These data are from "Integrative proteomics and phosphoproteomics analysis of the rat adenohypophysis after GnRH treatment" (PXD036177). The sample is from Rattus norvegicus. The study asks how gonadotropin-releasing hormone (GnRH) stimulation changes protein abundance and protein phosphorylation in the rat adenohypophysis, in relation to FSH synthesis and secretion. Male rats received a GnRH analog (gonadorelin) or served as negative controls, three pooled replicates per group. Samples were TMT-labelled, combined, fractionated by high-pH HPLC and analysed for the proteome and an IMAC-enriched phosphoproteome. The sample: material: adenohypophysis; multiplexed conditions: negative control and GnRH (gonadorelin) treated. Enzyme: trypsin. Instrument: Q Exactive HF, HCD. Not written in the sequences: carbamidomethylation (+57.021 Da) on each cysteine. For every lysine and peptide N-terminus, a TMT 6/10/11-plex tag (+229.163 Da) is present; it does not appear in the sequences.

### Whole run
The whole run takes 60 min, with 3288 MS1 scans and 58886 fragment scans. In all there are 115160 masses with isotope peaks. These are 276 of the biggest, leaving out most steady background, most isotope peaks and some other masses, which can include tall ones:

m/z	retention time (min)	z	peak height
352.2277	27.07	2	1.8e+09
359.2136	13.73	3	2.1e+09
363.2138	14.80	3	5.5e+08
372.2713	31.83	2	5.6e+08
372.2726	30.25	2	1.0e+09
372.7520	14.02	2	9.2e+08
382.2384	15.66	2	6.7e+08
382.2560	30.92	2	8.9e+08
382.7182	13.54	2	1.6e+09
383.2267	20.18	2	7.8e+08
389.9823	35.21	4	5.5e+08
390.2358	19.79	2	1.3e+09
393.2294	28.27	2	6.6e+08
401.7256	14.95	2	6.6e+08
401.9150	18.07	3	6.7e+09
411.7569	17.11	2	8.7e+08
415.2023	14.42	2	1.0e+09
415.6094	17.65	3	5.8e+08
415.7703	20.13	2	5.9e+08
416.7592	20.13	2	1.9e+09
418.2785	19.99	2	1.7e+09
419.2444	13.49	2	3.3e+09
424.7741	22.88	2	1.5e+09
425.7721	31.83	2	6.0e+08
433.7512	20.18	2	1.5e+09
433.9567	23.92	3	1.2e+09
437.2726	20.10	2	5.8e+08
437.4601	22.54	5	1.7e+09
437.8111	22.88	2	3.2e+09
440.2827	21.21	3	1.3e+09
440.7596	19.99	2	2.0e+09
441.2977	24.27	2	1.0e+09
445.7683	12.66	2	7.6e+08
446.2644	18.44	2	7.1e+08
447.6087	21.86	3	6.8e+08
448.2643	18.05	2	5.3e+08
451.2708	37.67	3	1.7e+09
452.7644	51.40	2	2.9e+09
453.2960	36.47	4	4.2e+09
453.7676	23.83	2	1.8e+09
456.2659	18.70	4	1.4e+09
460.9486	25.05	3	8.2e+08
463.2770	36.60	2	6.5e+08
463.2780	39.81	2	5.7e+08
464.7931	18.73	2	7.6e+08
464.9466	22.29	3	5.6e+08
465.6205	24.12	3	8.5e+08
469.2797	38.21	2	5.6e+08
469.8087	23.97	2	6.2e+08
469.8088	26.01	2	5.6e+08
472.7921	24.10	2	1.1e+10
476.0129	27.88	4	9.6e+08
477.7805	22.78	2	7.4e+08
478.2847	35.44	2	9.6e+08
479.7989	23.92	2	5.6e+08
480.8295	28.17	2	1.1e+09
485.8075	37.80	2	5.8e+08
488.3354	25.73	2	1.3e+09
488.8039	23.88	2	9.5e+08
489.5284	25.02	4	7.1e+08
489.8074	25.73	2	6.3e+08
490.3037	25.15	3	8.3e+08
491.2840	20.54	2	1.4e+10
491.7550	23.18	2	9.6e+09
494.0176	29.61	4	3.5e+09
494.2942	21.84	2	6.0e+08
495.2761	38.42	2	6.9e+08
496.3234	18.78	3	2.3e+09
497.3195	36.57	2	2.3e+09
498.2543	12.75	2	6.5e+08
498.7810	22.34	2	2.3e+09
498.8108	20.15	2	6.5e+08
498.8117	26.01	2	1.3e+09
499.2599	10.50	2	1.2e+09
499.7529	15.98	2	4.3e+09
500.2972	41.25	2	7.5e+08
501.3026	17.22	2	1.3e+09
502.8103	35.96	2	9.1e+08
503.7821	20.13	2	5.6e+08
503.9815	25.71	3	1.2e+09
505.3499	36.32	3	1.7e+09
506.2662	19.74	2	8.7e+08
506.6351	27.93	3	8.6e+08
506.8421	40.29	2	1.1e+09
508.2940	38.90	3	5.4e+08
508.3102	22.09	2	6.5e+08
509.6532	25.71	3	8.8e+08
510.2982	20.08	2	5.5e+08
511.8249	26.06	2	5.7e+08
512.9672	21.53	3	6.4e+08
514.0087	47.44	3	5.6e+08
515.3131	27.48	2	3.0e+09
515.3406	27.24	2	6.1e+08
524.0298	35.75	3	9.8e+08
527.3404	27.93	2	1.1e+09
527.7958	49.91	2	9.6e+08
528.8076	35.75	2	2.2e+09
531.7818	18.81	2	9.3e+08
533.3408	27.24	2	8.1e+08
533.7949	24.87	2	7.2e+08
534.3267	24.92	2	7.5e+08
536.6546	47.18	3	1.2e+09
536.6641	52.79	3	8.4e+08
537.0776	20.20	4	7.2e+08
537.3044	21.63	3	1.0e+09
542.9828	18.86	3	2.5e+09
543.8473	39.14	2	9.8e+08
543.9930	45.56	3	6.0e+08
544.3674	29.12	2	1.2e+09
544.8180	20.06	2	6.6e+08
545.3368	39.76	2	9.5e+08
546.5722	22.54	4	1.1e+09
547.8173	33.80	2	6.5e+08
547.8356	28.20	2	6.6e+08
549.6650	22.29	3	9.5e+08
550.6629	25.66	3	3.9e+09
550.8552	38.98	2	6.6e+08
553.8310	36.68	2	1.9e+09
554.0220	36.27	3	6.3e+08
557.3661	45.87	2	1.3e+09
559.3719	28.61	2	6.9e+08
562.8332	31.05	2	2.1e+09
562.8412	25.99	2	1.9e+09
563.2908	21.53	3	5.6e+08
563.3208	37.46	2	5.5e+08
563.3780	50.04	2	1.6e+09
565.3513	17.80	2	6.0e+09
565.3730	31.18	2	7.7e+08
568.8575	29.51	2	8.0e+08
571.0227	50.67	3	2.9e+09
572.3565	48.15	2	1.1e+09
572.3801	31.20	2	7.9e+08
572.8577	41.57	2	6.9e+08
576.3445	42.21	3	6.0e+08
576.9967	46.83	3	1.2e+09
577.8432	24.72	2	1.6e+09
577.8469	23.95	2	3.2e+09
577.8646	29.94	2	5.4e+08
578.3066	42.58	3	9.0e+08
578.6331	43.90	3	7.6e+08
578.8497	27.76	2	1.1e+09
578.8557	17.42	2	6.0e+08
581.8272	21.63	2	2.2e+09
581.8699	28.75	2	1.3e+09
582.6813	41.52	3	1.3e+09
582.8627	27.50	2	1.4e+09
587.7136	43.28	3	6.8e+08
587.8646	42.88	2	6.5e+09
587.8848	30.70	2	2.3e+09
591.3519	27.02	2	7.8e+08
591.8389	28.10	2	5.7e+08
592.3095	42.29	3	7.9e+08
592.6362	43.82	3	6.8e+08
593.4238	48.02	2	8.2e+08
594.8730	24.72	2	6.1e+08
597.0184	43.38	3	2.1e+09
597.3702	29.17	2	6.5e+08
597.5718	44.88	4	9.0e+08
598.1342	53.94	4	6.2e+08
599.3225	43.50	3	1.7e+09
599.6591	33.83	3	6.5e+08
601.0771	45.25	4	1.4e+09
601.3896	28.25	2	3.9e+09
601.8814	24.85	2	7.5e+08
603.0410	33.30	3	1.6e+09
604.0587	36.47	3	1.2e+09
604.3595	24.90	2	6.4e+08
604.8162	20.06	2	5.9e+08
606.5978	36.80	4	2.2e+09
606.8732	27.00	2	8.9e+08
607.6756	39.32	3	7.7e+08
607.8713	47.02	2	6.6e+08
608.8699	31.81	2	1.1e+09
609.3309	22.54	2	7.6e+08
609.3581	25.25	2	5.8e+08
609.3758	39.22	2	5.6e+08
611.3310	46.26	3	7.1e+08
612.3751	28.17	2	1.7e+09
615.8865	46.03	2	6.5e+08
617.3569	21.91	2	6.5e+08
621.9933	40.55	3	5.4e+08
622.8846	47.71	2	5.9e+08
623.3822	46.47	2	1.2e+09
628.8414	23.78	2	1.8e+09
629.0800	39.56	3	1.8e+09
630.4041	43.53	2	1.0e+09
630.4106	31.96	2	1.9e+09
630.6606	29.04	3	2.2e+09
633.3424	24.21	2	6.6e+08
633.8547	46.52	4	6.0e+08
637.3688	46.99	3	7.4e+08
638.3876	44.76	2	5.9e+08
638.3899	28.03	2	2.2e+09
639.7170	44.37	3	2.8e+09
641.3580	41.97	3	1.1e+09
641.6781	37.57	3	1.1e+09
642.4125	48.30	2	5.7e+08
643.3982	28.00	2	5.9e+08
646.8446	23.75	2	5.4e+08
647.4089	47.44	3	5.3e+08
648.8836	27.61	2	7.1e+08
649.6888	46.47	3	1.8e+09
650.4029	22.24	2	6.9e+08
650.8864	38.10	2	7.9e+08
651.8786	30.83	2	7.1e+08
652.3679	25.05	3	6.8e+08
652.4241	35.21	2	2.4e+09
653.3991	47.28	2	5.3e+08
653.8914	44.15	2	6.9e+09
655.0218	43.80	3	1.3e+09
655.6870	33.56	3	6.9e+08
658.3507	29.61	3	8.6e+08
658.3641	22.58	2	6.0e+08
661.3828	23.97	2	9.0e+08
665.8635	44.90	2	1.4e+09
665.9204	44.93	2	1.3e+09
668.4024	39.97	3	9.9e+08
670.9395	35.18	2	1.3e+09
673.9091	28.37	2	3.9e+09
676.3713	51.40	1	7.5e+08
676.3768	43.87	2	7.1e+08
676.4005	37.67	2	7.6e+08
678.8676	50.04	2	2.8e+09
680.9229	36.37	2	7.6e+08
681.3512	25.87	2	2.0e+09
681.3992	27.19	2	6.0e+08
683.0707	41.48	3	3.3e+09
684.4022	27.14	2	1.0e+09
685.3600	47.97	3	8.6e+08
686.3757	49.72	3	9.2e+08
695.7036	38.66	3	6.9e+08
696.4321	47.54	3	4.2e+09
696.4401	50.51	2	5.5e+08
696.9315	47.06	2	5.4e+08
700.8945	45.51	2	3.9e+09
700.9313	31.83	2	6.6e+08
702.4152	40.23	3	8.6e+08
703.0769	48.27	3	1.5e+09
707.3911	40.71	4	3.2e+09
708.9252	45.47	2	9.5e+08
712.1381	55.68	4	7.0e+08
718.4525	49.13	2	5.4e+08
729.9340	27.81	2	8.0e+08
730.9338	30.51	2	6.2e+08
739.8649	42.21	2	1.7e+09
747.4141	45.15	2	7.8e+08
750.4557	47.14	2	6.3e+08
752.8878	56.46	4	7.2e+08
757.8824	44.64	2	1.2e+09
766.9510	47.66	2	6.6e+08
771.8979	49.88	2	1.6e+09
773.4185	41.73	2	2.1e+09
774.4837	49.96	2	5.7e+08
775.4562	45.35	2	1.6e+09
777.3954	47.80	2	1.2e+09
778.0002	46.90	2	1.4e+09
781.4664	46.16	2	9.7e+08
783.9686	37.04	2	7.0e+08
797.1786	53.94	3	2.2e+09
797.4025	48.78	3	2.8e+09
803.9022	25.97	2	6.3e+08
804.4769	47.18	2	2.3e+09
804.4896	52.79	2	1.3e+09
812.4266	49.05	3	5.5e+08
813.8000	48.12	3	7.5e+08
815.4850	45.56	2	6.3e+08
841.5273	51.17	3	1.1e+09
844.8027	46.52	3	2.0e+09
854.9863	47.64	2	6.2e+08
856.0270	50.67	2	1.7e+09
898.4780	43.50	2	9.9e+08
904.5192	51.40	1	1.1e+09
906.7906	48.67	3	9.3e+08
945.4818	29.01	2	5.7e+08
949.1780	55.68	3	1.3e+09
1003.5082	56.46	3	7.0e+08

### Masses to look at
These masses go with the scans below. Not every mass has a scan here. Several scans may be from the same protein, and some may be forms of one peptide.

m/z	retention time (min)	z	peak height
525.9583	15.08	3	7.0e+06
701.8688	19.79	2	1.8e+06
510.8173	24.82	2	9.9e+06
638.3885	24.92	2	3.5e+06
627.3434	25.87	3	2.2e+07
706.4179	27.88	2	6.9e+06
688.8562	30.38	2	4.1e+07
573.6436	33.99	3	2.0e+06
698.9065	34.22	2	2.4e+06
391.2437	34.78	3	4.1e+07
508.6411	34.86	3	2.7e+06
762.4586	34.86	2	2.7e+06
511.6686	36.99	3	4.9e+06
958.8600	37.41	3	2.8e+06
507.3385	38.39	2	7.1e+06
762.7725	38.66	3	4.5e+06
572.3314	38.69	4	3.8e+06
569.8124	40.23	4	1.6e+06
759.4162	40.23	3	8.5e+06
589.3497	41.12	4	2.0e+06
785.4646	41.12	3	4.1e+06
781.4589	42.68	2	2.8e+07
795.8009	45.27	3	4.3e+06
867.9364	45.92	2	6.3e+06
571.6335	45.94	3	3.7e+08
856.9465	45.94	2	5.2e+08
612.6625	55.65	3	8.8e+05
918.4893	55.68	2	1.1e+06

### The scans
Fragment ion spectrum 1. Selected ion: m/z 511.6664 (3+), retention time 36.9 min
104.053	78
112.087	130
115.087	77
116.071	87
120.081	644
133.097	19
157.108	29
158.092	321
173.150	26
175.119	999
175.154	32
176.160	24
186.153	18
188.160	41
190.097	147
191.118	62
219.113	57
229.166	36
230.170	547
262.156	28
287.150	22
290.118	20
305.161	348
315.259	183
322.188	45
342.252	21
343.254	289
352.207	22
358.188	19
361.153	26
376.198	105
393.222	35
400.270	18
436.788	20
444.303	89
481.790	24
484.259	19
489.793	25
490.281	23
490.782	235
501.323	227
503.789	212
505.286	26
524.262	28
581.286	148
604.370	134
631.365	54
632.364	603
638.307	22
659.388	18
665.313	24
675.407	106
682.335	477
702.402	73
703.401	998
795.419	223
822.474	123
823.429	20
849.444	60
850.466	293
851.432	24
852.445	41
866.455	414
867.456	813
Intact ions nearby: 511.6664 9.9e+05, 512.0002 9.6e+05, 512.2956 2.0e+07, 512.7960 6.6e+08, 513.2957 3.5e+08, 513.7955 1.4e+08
Leading candidate: IM(ox)AAAKPK
Estimated confidence: medium
Runners-up: none
Protein: G protein-coupled receptor 39 (Gpr39, A0A8J8Y1V6), if the peptide is right
Peak labels: 703.401 -> b5; 632.364 -> b4; 230.170 -> intact tag; 343.254 -> b1; 315.259 -> a1; 604.370 -> a4; 675.407 -> a5; 104.053 -> Imm-M; 361.153 -> int. M(ox)AAA; 490.281 -> b2; 290.118 -> int. M(ox)AA

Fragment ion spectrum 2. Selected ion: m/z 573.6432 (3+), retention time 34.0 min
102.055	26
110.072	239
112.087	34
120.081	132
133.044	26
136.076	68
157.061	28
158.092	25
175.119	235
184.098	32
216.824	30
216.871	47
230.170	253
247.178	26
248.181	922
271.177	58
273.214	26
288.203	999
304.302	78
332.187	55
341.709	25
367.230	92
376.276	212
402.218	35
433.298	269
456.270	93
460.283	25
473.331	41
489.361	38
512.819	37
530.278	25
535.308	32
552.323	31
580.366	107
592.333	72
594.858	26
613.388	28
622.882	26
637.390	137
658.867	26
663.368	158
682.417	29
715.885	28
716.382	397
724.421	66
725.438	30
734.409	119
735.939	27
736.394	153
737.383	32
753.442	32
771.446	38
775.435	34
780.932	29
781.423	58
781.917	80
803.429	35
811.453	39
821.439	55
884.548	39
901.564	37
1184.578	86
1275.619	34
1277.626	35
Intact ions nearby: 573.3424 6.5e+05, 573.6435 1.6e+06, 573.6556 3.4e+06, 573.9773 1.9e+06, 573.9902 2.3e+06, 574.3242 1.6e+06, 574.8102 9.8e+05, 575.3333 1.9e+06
Leading candidate: SAFGAASSSSGFGK
Estimated confidence: high
Runners-up: none
Protein: ATP-dependent RNA helicase DDX42 (Ddx42, A0A8I5ZLP6)
Peak labels: 433.298 -> y2; 230.170 -> intact tag; 376.276 -> y1; 663.368 -> b5; 637.390 -> y4; 120.081 -> Imm-F; 734.409 -> b6; 580.366 -> y3; 592.333 -> b4; 724.421 -> y5; 821.439 -> b7; 811.453 -> y6; 803.429 -> b7-18; 535.308 -> b3

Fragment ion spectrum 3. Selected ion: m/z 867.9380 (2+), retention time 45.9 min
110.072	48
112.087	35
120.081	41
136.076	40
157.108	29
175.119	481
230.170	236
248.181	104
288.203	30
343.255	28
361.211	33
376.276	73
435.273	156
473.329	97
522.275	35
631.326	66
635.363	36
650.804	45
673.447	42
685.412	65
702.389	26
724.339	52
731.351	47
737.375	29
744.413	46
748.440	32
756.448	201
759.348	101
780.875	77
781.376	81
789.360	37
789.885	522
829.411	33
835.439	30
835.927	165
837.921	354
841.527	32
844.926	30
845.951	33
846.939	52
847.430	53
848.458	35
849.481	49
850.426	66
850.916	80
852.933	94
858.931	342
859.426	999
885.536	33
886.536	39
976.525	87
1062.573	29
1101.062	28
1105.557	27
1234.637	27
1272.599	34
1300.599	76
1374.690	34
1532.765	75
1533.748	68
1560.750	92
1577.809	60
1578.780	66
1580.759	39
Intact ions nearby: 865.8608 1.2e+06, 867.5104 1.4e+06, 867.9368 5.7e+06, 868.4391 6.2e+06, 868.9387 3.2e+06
Leading candidate: GSFSEQGINEFLR with a sodium ion in place of a proton (+21.982 Da) (unlocalised)
Estimated confidence: low
Runners-up: none
Protein: Protein disulfide-isomerase A6 (Pdia6, Q63081), if the peptide is right
Peak labels: 859.426 -> precursor-17^2+; 175.119 -> y1; 858.931 -> precursor-18^2+; 230.170 -> intact tag; 435.273 -> y3; 759.348 -> b5; 1560.750 -> b12; 976.525 -> y8; 1300.599 -> b10; 1532.765 -> a12; 731.351 -> a5; 120.081 -> Imm-F; 848.458 -> y7; 112.087 -> Imm-R-17; 1272.599 -> a10; 288.203 -> y2; 157.108 -> y1-18

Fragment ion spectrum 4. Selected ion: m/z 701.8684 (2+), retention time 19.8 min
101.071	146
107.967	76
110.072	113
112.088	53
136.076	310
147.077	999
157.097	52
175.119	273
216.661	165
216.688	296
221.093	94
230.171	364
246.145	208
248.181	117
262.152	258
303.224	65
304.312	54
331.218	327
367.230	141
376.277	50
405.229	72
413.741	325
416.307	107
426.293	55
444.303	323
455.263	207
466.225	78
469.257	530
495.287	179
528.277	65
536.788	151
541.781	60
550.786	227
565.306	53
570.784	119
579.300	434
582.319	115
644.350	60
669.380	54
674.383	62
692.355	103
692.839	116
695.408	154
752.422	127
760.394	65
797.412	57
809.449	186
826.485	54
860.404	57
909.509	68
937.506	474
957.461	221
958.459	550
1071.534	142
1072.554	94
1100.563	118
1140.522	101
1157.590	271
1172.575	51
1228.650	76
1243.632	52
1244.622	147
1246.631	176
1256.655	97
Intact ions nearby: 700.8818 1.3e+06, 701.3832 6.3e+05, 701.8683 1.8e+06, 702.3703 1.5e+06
Leading candidate: HQSLGGQYGVQ
Estimated confidence: high
Runners-up: none
Protein: Protein disulfide-isomerase A6 (Pdia6, Q63081)
Peak labels: 147.077 -> y1; 469.257 -> b7^2+; 937.506 -> b7; 579.300 -> b9^2+; 230.171 -> intact tag; 136.076 -> Imm-Y; 1157.590 -> b9; 550.786 -> b8^2+; 246.145 -> y2; 809.449 -> b6; 495.287 -> b2; 695.408 -> b4; 101.071 -> Imm-Q; 367.230 -> b1; 752.422 -> b5; 570.784 -> b9-17^2+; 1100.563 -> b8; 582.319 -> b3; 110.072 -> Imm-H; 1256.655 -> b10; 221.093 -> int. YG; 466.225 -> y4; 405.229 -> b6^2+; 909.509 -> a7; 541.781 -> b8-18^2+; 157.097 -> int. GV

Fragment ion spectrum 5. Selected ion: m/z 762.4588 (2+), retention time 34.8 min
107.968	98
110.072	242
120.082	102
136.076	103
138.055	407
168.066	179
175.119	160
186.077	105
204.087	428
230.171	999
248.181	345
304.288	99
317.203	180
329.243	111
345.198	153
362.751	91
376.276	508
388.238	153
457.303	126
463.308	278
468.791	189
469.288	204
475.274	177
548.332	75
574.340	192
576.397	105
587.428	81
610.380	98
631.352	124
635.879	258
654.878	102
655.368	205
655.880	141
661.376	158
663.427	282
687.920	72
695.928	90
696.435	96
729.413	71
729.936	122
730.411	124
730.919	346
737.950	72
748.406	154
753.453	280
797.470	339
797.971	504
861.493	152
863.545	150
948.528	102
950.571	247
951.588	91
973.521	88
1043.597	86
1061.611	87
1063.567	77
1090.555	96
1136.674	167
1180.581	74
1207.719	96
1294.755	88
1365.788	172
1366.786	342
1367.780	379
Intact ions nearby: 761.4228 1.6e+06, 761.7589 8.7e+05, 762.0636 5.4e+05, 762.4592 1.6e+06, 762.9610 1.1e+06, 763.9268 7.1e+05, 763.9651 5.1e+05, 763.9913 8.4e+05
Leading candidate: SASVSSISLSK
Estimated confidence: high
Runners-up: none
Protein: Son of sevenless homolog 1 (Drosophila) (Sos1, A6H9Q3)
Peak labels: 230.171 -> intact tag; 376.276 -> y1; 663.427 -> y4; 753.453 -> precursor-18^2+; 463.308 -> y2; 950.571 -> y7; 574.340 -> b4; 317.203 -> b1; 475.274 -> b3; 1136.674 -> y9; 661.376 -> b5; 748.406 -> b6; 388.238 -> b2; 861.493 -> b7; 863.545 -> y6; 730.411 -> b6-18; 576.397 -> y3; 948.528 -> b8; 1207.719 -> y10; 1061.611 -> b9; 1043.597 -> b9-18

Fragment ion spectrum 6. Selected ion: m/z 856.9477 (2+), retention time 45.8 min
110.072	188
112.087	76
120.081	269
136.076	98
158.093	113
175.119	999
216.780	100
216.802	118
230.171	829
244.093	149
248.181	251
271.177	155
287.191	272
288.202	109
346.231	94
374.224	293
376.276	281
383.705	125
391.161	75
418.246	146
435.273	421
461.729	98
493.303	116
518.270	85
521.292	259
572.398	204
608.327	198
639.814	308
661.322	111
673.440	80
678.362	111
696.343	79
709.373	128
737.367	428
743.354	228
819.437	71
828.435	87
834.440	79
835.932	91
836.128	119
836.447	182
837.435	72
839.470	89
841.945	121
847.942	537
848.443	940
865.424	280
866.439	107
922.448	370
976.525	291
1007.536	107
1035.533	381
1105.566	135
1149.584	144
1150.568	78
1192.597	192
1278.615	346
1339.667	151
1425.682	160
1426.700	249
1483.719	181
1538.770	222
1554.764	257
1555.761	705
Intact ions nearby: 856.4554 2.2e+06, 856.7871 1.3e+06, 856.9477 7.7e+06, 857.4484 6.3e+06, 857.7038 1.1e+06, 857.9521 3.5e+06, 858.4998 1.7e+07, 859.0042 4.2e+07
Leading candidate: GSFSEQGINEFLR
Estimated confidence: high
Runners-up: none
Protein: Protein disulfide-isomerase A6 (Pdia6, Q63081)
Peak labels: 175.119 -> y1; 848.443 -> precursor-18^2+ isotope; 230.171 -> intact tag; 847.942 -> precursor-18^2+; 737.367 -> b5; 435.273 -> y3; 1035.533 -> b8; 922.448 -> b7; 1278.615 -> b10; 374.224 -> b2; 976.525 -> y8; 865.424 -> b6; 287.191 -> b1; 120.081 -> Imm-F; 521.292 -> b3; 1426.700 -> y12; 1538.770 -> b12; 608.327 -> b4; 1192.597 -> y10; 1425.682 -> b11; 271.177 -> y2-17; 1339.667 -> y11; 244.093 -> int. NE; 418.246 -> y3-17; 1149.584 -> b9; 1105.566 -> y9; 709.373 -> a5; 493.303 -> a3; 158.093 -> y1-17; 678.362 -> y5; 288.202 -> y2; 1007.536 -> a8; 346.231 -> a2; 112.087 -> Imm-R-17; 391.161 -> int. NEF; 837.435 -> a6

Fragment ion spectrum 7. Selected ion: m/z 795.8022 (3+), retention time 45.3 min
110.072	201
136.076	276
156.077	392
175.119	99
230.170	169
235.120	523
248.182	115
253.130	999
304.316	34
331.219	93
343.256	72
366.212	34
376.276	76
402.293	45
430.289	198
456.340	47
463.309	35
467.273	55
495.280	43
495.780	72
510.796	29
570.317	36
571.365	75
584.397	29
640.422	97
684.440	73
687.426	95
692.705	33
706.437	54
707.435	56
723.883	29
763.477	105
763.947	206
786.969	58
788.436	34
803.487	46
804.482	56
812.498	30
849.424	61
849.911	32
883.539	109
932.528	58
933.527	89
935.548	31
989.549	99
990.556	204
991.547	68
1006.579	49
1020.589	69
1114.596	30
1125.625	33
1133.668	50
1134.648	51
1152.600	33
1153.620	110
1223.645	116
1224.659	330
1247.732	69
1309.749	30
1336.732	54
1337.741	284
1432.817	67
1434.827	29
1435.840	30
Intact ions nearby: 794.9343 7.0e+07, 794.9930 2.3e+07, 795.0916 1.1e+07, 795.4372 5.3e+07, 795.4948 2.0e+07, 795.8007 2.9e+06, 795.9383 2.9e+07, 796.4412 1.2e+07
Leading candidate: LVEPQNQTLLHAQPIVSIR
Estimated confidence: fairly high
Runners-up: none
Protein: Amyloid beta precursor protein binding family B member 1 (Apbb1, P46933)
Peak labels: 110.072 -> Imm-H; 230.170 -> intact tag; 883.539 -> y8; 175.119 -> y1; 571.365 -> b3; 684.440 -> y6; 343.256 -> b1; 1020.589 -> y9; 1133.668 -> y10; 812.498 -> y7; 510.796 -> y9^2+

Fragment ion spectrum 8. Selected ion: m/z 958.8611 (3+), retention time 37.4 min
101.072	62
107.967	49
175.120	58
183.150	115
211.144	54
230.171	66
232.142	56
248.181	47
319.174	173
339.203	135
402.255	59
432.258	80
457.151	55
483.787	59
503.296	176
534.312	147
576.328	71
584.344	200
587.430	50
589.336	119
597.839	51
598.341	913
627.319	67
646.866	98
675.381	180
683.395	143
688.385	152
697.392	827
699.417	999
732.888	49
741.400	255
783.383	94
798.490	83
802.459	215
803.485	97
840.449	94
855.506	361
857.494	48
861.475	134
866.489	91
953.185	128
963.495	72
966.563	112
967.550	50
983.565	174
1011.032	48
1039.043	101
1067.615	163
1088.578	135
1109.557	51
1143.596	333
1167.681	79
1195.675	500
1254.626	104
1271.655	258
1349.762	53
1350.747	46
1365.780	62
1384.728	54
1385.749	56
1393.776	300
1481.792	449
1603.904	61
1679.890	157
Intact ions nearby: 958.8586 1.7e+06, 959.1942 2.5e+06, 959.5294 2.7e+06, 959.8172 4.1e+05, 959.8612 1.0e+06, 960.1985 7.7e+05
Leading candidate: KSEYTQPTPIQCQGVPVALSGR
Estimated confidence: high
Runners-up: none
Protein: ATP-dependent RNA helicase DDX42 (Ddx42, A0A8I5ZLP6)
Peak labels: 699.417 -> y7; 598.341 -> b6^2+; 697.392 -> b8^2+; 1195.675 -> b6; 1481.792 -> y14; 855.506 -> y9; 1143.596 -> y11; 1393.776 -> b8; 1271.655 -> y12; 741.400 -> y14^2+; 802.459 -> b10^2+; 503.296 -> y5; 983.565 -> y10; 319.174 -> y3; 1067.615 -> b5; 1679.890 -> y16; 688.385 -> b8-18^2+; 534.312 -> b5^2+; 339.203 -> int. PIQ; 1088.578 -> b15^2+; 953.185 -> precursor-17^3+; 589.336 -> b6-18^2+; 183.150 -> int. PI-28; 966.563 -> b4; 1254.626 -> y12-17; 1039.043 -> b14^2+; 646.866 -> b7^2+; 840.449 -> y16^2+; 866.489 -> b11^2+; 798.490 -> y8; 432.258 -> y4; 1167.681 -> a6; 230.171 -> intact tag; 1365.780 -> a8; 101.072 -> Imm-Q; 1603.904 -> b10; 402.255 -> b3^2+; 483.787 -> b4^2+; 175.120 -> y1; 232.142 -> y2; 211.144 -> int. PI; 1384.728 -> y13; 587.430 -> b1; 732.888 -> y14-17^2+

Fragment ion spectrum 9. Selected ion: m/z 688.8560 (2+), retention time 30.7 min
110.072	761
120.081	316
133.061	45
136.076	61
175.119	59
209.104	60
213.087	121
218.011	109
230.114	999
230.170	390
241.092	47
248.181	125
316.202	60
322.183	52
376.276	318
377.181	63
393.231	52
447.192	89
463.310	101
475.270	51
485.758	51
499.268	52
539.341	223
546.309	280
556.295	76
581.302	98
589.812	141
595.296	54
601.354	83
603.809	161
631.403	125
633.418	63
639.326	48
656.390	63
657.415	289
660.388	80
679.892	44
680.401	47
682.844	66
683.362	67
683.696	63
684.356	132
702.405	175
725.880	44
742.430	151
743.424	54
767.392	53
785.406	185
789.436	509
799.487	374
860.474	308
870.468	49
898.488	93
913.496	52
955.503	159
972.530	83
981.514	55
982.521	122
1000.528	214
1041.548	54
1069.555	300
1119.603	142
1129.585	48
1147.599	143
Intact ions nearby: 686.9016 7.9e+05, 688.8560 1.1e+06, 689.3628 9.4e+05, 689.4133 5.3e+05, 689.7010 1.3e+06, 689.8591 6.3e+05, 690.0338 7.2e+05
Leading candidate: GSTAPVGGGSFPN
Estimated confidence: high
Runners-up: none
Protein: Protein disulfide-isomerase A6 (Pdia6, Q63081)
Peak labels: 230.114 -> y2; 230.170 -> intact tag; 120.081 -> Imm-F; 546.309 -> b4; 1000.528 -> b10; 742.430 -> b6; 1147.599 -> b11; 1119.603 -> a11; 982.521 -> b10-18; 213.087 -> y2-17; 447.192 -> y4-17; 972.530 -> a10; 377.181 -> y3; 913.496 -> b9; 475.270 -> b3; 1129.585 -> b11-18; 133.061 -> y1

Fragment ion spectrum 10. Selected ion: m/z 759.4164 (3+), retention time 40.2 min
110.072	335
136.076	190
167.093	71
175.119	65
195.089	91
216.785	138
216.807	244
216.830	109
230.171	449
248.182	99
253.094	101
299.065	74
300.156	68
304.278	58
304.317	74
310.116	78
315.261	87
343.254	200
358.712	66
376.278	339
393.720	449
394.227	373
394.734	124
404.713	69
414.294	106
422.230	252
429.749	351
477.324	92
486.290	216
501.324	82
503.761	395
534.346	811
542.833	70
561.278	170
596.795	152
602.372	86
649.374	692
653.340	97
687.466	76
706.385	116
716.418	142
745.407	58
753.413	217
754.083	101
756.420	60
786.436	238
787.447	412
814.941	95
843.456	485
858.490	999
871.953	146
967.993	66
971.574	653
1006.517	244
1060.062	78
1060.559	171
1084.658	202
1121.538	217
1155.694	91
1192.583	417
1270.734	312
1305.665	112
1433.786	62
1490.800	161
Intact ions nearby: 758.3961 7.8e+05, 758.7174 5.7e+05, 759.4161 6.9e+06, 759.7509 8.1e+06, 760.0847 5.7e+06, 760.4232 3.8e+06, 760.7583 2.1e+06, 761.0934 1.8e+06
Leading candidate: IASTGGAALIADYGHDGTK
Estimated confidence: high
Runners-up: none
Protein: Protein arginine methyltransferase NDUFAF7, mitochondrial (Ndufaf7, Q5XI79)
Peak labels: 858.490 -> b8; 534.346 -> y3; 649.374 -> y4; 971.574 -> b9; 843.456 -> y6; 393.720 -> y5^2+; 230.171 -> intact tag; 1192.583 -> y9; 787.447 -> b7; 503.761 -> y7^2+; 376.278 -> y1; 110.072 -> Imm-H; 1270.734 -> b12; 422.230 -> y6^2+; 1006.517 -> y7; 786.436 -> y5; 753.413 -> precursor-18^3+; 1121.538 -> y8; 1084.658 -> b10; 343.254 -> b1; 136.076 -> Imm-Y; 561.278 -> y8^2+; 1490.800 -> b14; 596.795 -> y9^2+; 871.953 -> b16^2+; 716.418 -> b6; 1305.665 -> y10; 414.294 -> b2; 253.094 -> int. HD; 653.340 -> y10^2+; 477.324 -> y2; 195.089 -> int. GH; 1155.694 -> b11; 315.261 -> a1; 602.372 -> b4; 501.324 -> b3; 310.116 -> int. GHD; 167.093 -> int. GH-28; 300.156 -> int. IAD; 1433.786 -> b13

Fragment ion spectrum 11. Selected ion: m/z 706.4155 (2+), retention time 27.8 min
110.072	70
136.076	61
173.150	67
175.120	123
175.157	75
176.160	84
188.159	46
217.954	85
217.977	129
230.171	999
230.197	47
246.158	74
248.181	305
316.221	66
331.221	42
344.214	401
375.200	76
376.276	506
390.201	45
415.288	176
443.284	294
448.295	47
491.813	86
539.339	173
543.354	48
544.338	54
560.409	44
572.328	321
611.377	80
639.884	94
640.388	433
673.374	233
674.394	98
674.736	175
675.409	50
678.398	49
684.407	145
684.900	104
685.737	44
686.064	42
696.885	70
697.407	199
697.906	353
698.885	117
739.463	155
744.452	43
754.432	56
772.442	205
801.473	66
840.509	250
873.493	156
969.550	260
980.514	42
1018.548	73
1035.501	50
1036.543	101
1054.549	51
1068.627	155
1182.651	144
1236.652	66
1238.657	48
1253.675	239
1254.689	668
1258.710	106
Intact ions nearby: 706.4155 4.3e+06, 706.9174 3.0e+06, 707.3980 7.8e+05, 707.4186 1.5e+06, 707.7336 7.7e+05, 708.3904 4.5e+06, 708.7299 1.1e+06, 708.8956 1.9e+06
Leading candidate: none found

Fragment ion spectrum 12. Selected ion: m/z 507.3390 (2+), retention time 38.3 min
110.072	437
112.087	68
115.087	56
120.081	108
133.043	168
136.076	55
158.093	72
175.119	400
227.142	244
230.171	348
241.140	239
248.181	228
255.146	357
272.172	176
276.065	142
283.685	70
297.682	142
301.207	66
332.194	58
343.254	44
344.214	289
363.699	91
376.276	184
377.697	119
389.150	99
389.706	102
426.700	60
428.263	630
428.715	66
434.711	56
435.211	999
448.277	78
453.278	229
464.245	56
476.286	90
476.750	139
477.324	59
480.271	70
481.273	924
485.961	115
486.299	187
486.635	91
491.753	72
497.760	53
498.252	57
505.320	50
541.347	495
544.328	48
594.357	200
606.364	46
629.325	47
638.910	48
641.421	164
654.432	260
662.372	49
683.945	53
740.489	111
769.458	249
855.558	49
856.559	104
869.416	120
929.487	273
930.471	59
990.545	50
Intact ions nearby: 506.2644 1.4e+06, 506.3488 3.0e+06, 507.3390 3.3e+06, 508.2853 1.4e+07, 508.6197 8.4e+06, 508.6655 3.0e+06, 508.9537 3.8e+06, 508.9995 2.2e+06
Leading candidate: NALIVVR
Estimated confidence: low
Runners-up: none
Peak labels: 175.119 -> y1; 230.171 -> intact tag; 344.214 -> b1; 641.421 -> b4; 740.489 -> b5; 158.093 -> y1-17; 112.087 -> Imm-R-17

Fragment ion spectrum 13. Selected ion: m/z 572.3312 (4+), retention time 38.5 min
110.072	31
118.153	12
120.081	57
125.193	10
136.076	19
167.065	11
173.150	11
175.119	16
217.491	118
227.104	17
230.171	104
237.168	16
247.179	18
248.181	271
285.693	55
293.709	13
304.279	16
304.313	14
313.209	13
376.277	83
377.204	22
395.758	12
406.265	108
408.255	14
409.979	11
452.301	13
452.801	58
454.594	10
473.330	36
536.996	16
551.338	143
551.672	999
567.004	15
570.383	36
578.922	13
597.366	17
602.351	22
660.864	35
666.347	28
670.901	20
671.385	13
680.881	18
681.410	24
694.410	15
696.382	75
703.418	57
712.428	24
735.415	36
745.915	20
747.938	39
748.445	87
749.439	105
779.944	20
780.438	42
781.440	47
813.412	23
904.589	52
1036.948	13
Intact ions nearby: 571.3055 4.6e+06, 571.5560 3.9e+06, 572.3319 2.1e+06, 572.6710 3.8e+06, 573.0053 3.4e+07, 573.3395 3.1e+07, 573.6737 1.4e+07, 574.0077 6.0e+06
Leading candidate: TDKTPDGFAVPEPPK
Estimated confidence: fairly high
Runners-up: none
Protein: ATP-dependent RNA helicase DDX42 (Ddx42, A0A8I5ZLP6)
Peak labels: 230.171 -> intact tag; 376.277 -> y1; 696.382 -> b9^2+; 120.081 -> Imm-F; 285.693 -> y3^2+; 570.383 -> y3; 473.330 -> y2; 660.864 -> b8^2+; 681.410 -> y4-18; 745.915 -> b10^2+; 237.168 -> y2^2+

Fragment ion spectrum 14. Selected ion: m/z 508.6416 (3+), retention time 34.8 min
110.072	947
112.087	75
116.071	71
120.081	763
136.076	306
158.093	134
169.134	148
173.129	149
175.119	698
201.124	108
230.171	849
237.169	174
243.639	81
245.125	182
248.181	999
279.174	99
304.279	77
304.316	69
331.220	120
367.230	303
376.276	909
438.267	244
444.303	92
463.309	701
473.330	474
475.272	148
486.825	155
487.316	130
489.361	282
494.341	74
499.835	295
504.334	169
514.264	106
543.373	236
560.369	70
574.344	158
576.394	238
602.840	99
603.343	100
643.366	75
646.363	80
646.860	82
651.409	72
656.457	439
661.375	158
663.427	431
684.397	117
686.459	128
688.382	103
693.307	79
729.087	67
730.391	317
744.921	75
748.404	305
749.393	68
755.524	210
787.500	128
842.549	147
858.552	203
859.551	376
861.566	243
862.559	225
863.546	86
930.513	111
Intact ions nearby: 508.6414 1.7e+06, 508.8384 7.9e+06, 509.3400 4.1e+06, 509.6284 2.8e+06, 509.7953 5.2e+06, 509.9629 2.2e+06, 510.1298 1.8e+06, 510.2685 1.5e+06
Same neutral mass as scan 5, in a different charge state and at about the same time. The peaks in common include scan 5's b4, b5, b6, y1, y2, y3, y4 and y6.
Leading candidate: SASVSSISLSK
Estimated confidence: high
Runners-up: none
Protein: Son of sevenless homolog 1 (Drosophila) (Sos1, A6H9Q3)
Peak labels: 376.276 -> y1; 230.171 -> intact tag; 463.309 -> y2; 663.427 -> y4; 730.391 -> b6-18; 748.404 -> b6; 576.394 -> y3; 574.344 -> b4; 661.375 -> b5; 475.272 -> b3; 930.513 -> b8-18; 863.546 -> y6; 643.366 -> b5-18

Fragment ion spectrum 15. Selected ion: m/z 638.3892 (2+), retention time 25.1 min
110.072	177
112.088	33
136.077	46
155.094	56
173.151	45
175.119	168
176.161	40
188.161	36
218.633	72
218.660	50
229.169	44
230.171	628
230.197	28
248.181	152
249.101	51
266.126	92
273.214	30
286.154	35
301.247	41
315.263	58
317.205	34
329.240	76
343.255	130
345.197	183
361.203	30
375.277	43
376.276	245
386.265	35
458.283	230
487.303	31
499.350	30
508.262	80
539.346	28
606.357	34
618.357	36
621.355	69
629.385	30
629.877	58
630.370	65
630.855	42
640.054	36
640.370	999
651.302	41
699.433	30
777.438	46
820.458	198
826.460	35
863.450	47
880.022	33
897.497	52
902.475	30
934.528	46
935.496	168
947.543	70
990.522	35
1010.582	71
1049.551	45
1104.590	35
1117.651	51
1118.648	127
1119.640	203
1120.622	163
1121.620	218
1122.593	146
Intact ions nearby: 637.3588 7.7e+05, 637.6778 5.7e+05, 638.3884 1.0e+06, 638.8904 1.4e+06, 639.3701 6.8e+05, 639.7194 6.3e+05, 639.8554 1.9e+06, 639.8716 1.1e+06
Leading candidate: VGISAENK
Estimated confidence: fairly high
Runners-up: none
Protein: NEFA-interacting nuclear protein NIP30 (Psme3ip1, Q6AY90)
Peak labels: 230.171 -> intact tag; 376.276 -> y1; 329.240 -> b1; 947.543 -> y7; 629.877 -> precursor-17^2+; 777.438 -> y5; 301.247 -> a1; 386.265 -> b2; 499.350 -> b3; 629.385 -> precursor-18^2+

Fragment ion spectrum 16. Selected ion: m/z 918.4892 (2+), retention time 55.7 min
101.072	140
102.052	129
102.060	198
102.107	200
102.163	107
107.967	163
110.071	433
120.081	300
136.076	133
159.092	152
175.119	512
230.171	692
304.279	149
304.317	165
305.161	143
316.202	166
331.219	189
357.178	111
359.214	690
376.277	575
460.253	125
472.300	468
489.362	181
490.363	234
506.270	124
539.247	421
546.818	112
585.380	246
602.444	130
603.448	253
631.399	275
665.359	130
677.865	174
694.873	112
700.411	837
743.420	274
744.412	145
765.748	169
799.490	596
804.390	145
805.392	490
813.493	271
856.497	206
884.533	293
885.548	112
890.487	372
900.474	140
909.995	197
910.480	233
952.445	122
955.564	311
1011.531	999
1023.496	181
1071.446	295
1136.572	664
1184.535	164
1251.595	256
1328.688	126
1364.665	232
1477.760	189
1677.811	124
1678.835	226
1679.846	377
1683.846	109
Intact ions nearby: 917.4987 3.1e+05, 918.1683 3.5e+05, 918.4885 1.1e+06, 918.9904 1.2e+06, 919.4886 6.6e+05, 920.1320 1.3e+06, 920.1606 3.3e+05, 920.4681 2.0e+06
Leading candidate: ELLDLAMQNAWFR
Estimated confidence: high
Runners-up: none
Protein: ATP-dependent RNA helicase DDX42 (Ddx42, A0A8I5ZLP6)
Peak labels: 700.411 -> b4; 230.171 -> intact tag; 359.214 -> b1; 1136.572 -> y9; 175.119 -> y1; 472.300 -> b2; 120.081 -> Imm-F; 884.533 -> b6; 813.493 -> b5; 1251.595 -> y10; 585.380 -> b3; 1364.665 -> y11; 331.219 -> a1; 1477.760 -> y12; 1023.496 -> y8; 159.092 -> Imm-W; 804.390 -> y6-17; 305.161 -> y2-17; 101.072 -> Imm-Q; 1328.688 -> b10; 952.445 -> y7

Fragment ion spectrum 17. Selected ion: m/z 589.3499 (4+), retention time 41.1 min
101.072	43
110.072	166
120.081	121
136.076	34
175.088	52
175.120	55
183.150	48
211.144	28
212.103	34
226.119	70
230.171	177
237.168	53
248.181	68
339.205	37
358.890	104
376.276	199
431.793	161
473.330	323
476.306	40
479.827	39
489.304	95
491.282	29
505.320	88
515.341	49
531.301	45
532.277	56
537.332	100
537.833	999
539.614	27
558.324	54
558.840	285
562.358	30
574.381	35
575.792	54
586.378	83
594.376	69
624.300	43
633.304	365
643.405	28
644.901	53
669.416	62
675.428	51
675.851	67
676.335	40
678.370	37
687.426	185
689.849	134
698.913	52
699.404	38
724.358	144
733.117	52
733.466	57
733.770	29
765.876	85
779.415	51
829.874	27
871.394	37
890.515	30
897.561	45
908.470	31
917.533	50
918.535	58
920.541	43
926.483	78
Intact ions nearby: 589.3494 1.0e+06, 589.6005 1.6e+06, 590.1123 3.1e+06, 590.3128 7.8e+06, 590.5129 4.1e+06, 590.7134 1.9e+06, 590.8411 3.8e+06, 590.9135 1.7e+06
Leading candidate: TIAATPIQTLPQSQTTPK
Estimated confidence: high
Runners-up: none
Protein: POU domain, class 2, transcription factor 1 (Pou2f1, P31503)
Peak labels: 473.330 -> y2; 376.276 -> y1; 687.426 -> b5; 230.171 -> intact tag; 586.378 -> b4; 669.416 -> b5-18; 558.324 -> y8^2+; 237.168 -> y2^2+; 675.428 -> y4; 515.341 -> b3; 897.561 -> b7; 101.072 -> Imm-Q; 574.381 -> y3; 890.515 -> y6

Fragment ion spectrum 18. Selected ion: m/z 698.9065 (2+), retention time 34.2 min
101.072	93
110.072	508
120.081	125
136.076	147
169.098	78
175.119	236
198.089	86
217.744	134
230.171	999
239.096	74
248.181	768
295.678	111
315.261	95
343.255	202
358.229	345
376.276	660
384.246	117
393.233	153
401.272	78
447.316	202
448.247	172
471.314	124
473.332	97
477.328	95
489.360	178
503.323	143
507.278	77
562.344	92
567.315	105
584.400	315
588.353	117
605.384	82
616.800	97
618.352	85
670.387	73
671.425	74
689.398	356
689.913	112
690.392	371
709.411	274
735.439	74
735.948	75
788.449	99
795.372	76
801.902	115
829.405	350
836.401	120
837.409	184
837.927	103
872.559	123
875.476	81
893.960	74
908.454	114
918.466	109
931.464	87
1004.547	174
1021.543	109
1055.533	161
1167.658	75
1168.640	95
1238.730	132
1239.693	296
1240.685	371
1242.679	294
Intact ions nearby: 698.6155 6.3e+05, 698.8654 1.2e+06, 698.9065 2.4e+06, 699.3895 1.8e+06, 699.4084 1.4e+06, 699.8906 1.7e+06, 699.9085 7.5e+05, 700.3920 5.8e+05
Leading candidate: YNCQLLK
Estimated confidence: high
Runners-up: none
Protein: NAD(P)(+)--arginine ADP-ribosyltransferase (Art4, F1MA10)
Peak labels: 230.171 -> intact tag; 376.276 -> y1; 690.392 -> precursor-17^2+; 489.360 -> y2; 393.233 -> b1; 136.076 -> Imm-Y; 908.454 -> b5; 689.913 -> precursor-18^2+; 1021.543 -> b6; 101.072 -> Imm-Q; 507.278 -> b2; 795.372 -> b4

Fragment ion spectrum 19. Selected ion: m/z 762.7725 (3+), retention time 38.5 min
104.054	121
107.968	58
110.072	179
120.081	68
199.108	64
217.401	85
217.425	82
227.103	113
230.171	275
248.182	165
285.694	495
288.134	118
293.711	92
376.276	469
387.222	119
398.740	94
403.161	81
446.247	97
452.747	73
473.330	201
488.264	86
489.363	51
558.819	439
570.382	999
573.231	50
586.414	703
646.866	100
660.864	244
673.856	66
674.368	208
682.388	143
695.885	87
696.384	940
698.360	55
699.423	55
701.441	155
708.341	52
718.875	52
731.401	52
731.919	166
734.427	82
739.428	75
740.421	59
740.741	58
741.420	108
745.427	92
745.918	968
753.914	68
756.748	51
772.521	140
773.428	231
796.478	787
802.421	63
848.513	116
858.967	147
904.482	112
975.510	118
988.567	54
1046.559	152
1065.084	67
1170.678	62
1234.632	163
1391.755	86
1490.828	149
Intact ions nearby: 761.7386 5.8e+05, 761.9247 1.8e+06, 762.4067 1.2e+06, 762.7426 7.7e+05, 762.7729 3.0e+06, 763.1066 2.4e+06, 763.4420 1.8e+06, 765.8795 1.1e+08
The same neutral mass as scan 13, at another charge and at about the same time. Shared peaks include that scan's b8^2+, b9^2+, b10^2+, y1, y2, y3 and y3^2+.
Leading candidate: TDKTPDGFAVPEPPK
Estimated confidence: high
Runners-up: none
Protein: ATP-dependent RNA helicase DDX42 (Ddx42, A0A8I5ZLP6)
Peak labels: 570.382 -> y3; 745.918 -> b10^2+; 696.384 -> b9^2+; 796.478 -> y5; 285.694 -> y3^2+; 376.276 -> y1; 558.819 -> b6^2+; 230.171 -> intact tag; 660.864 -> b8^2+; 473.330 -> y2; 1490.828 -> b10; 858.967 -> b12^2+; 227.103 -> int. PE; 446.247 -> b2; 398.740 -> y5^2+; 1391.755 -> b9; 120.081 -> Imm-F; 199.108 -> int. TP; 1170.678 -> y9; 699.423 -> y4

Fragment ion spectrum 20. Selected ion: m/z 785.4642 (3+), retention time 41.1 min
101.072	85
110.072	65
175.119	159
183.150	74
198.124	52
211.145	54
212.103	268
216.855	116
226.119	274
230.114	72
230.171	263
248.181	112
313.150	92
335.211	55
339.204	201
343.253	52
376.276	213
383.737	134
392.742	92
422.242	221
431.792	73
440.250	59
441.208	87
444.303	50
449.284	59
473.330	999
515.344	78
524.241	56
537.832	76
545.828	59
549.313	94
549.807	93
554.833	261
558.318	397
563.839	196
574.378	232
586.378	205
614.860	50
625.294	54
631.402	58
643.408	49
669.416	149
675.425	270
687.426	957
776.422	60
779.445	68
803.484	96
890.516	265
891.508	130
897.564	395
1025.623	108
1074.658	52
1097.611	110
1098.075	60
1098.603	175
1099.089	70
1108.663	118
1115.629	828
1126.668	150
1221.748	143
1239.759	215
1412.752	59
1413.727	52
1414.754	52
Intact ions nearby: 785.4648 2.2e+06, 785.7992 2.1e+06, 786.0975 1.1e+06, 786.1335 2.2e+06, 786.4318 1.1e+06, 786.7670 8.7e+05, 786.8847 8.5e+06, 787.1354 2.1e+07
Same neutral mass as scan 17, at another charge and at about the same time. Shared peaks include scan 17's b5, b7, y1, y2, y3, y4, y6 and y8^2+.
Leading candidate: TIAATPIQTLPQSQTTPK
Estimated confidence: high
Runners-up: none
Protein: POU domain, class 2, transcription factor 1 (Pou2f1, P31503)
Peak labels: 473.330 -> y2; 687.426 -> b5; 1115.629 -> y8; 558.318 -> y8^2+; 897.564 -> b7; 226.119 -> int. PQ; 675.425 -> y4; 212.103 -> int. QT-18; 890.516 -> y6; 230.171 -> intact tag; 574.378 -> y3; 1239.759 -> b10; 376.276 -> y1; 586.378 -> b4; 339.204 -> int. PIQ; 1098.603 -> y8-17; 1126.668 -> b9; 669.416 -> b5-18; 1221.748 -> b10-18; 1108.663 -> b9-18; 1097.611 -> y8-18; 1025.623 -> b8; 803.484 -> y5; 549.313 -> y8-18^2+; 549.807 -> y8-17^2+; 313.150 -> int. PQS; 441.208 -> int. PQSQ; 101.072 -> Imm-Q; 515.344 -> b3; 183.150 -> int. PI-28; 230.114 -> int. QT; 440.250 -> int. TPIQ; 211.145 -> int. PI; 198.124 -> int. PQ-28; 614.860 -> y9^2+; 444.303 -> b2

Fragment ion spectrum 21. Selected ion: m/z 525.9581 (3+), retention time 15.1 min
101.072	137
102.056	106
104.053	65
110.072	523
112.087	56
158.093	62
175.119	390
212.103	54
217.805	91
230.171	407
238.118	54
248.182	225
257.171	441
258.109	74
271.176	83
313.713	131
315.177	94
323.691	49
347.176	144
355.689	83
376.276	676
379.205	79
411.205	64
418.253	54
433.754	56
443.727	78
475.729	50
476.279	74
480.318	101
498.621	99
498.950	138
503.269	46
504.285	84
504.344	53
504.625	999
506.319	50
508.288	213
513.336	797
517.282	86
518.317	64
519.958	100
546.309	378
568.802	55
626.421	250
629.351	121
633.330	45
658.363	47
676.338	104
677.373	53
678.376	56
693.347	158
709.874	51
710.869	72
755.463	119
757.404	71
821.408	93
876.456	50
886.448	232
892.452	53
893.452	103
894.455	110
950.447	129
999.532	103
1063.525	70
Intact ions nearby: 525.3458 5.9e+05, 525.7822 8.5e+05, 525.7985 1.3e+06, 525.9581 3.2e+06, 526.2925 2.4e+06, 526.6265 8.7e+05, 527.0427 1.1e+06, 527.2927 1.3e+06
Leading candidate: TSQM(ox)QELHK
Estimated confidence: high
Runners-up: none
Protein: U4/U6 small nuclear ribonucleoprotein Prp4 (Prpf4, D4A7J8)
Peak labels: 504.625 -> precursor-64^3+; 513.336 -> y2; 376.276 -> y1; 110.072 -> Imm-H; 257.171 -> y2^2+; 230.171 -> intact tag; 546.309 -> b3; 626.421 -> y3; 886.448 -> b6-64; 693.347 -> b4; 101.072 -> Imm-Q; 313.713 -> y3^2+; 950.447 -> b6; 629.351 -> b4-64; 755.463 -> y4; 102.056 -> Imm-E; 999.532 -> b7-64; 519.958 -> precursor-18^3+; 821.408 -> b5; 258.109 -> int. QE; 757.404 -> b5-64; 1063.525 -> b7; 104.053 -> Imm-M; 518.317 -> a3; 433.754 -> y5-17^2+; 418.253 -> b2

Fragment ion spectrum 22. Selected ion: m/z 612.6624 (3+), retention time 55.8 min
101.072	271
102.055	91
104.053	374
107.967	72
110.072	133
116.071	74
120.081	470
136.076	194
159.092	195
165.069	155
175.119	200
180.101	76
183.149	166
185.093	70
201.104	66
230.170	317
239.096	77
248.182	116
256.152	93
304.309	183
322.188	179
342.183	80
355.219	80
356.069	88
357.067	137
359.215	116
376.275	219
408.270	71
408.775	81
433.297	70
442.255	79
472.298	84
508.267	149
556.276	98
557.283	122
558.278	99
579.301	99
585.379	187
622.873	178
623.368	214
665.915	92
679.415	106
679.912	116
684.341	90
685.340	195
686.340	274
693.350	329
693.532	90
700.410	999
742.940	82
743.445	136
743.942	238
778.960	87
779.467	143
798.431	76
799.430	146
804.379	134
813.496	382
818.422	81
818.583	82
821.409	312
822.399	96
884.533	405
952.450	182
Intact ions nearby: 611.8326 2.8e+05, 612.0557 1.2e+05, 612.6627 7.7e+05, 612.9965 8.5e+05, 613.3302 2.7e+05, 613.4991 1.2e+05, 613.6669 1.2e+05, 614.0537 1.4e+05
The same neutral mass as scan 16, at another charge and at about the same time. Shared peaks include that scan's b1, b2, b3, b4, b5, b6, y1 and y7.
Leading candidate: ELLDLAMQNAWFR
Estimated confidence: high
Runners-up: none
Protein: ATP-dependent RNA helicase DDX42 (Ddx42, A0A8I5ZLP6)
Peak labels: 700.410 -> b4; 120.081 -> Imm-F; 884.533 -> b6; 813.496 -> b5; 104.053 -> Imm-M; 693.350 -> y5; 230.170 -> intact tag; 821.409 -> y6; 101.072 -> Imm-Q; 175.119 -> y1; 159.092 -> Imm-W; 585.379 -> b3; 952.450 -> y7; 322.188 -> y2; 508.267 -> y3; 804.379 -> y6-17; 359.215 -> b1; 579.301 -> y4; 102.055 -> Imm-E; 472.298 -> b2

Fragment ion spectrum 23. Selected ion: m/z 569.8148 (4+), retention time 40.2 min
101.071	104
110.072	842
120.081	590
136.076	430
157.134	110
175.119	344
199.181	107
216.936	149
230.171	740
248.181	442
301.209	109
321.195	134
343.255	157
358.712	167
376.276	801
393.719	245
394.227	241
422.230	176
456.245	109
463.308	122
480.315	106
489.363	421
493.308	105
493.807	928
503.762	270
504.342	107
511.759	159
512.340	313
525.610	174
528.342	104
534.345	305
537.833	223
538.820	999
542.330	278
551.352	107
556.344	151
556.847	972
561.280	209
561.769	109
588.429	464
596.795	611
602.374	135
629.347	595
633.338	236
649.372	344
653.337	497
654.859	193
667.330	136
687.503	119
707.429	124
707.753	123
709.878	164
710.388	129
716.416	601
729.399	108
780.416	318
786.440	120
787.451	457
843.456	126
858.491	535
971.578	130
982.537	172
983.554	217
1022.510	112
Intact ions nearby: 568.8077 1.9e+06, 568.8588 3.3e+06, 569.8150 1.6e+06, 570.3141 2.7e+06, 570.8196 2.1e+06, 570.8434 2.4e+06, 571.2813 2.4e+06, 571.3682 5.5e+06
Same neutral mass as scan 10, in a different charge state and at about the same time. Recurring here: that scan's y5, y5^2+, y6, y6^2+, y7^2+, y8^2+, y9^2+ and y10^2+.
Leading candidate: IASTGGAALIADYGHDGTK
Estimated confidence: high
Runners-up: none
Protein: Protein arginine methyltransferase NDUFAF7, mitochondrial (Ndufaf7, Q5XI79)
Peak labels: 110.072 -> Imm-H; 376.276 -> y1; 230.171 -> intact tag; 596.795 -> y9^2+; 716.416 -> b6; 858.491 -> b8; 653.337 -> y10^2+; 787.451 -> b7; 136.076 -> Imm-Y; 649.372 -> y4; 534.345 -> y3; 503.762 -> y7^2+; 393.719 -> y5^2+; 561.280 -> y8^2+; 422.230 -> y6^2+; 709.878 -> y11^2+; 343.255 -> b1; 602.374 -> b4; 971.578 -> b9; 843.456 -> y6; 786.440 -> y5

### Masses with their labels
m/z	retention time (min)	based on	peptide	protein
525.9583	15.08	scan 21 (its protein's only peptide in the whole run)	TSQM(ox)QELHK	Prpf4 (rests on one peptide)
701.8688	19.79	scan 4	HQSLGGQYGVQ	Pdia6
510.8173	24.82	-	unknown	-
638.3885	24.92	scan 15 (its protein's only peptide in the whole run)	VGISAENK	Psme3ip1 (rests on one peptide)
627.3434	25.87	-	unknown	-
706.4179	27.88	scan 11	unknown	-
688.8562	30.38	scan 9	GSTAPVGGGSFPN	Pdia6
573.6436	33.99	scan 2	SAFGAASSSSGFGK	Ddx42
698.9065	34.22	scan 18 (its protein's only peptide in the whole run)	YNCQLLK	Art4 (rests on one peptide)
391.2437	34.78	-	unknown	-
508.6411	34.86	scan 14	SASVSSISLSK	Sos1
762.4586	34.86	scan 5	SASVSSISLSK	Sos1
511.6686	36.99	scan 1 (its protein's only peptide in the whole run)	IM(ox)AAAKPK (uncertain)	Gpr39, if the peptide is right (rests on one peptide)
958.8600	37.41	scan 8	KSEYTQPTPIQCQGVPVALSGR	Ddx42
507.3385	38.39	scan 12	NALIVVR (uncertain)	-
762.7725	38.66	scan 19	TDKTPDGFAVPEPPK	Ddx42
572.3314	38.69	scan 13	TDKTPDGFAVPEPPK	Ddx42
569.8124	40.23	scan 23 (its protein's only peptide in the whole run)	IASTGGAALIADYGHDGTK	Ndufaf7 (rests on one peptide)
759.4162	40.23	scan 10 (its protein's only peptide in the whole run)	IASTGGAALIADYGHDGTK	Ndufaf7 (rests on one peptide)
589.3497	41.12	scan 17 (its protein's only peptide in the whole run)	TIAATPIQTLPQSQTTPK	Pou2f1 (rests on one peptide)
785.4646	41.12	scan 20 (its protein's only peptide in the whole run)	TIAATPIQTLPQSQTTPK	Pou2f1 (rests on one peptide)
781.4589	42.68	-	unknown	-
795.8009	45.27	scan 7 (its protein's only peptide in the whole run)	LVEPQNQTLLHAQPIVSIR	Apbb1 (rests on one peptide)
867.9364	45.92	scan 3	GSFSEQGINEFLR + a sodium ion in place of a proton (+21.982 Da) (site open) (only a guess)	Pdia6, if the peptide is right
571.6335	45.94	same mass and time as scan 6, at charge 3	GSFSEQGINEFLR	Pdia6
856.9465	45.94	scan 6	GSFSEQGINEFLR	Pdia6
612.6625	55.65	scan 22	ELLDLAMQNAWFR	Ddx42
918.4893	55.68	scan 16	ELLDLAMQNAWFR	Ddx42

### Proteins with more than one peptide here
- Scans 2, 8, 13, 16, 19 and 22: 4 peptides of ATP-dependent RNA helicase DDX42 (Ddx42, A0A8I5ZLP6). These scans cover residues 91-104, 324-345, 681-693 and 961-975 of its 983 residues.
- Scans 4, 6 and 9: 3 peptides of Protein disulfide-isomerase A6 (Pdia6, Q63081). These scans cover residues 86-96, 374-386 and 393-405 of its 440 residues. Scan 3 may belong here too.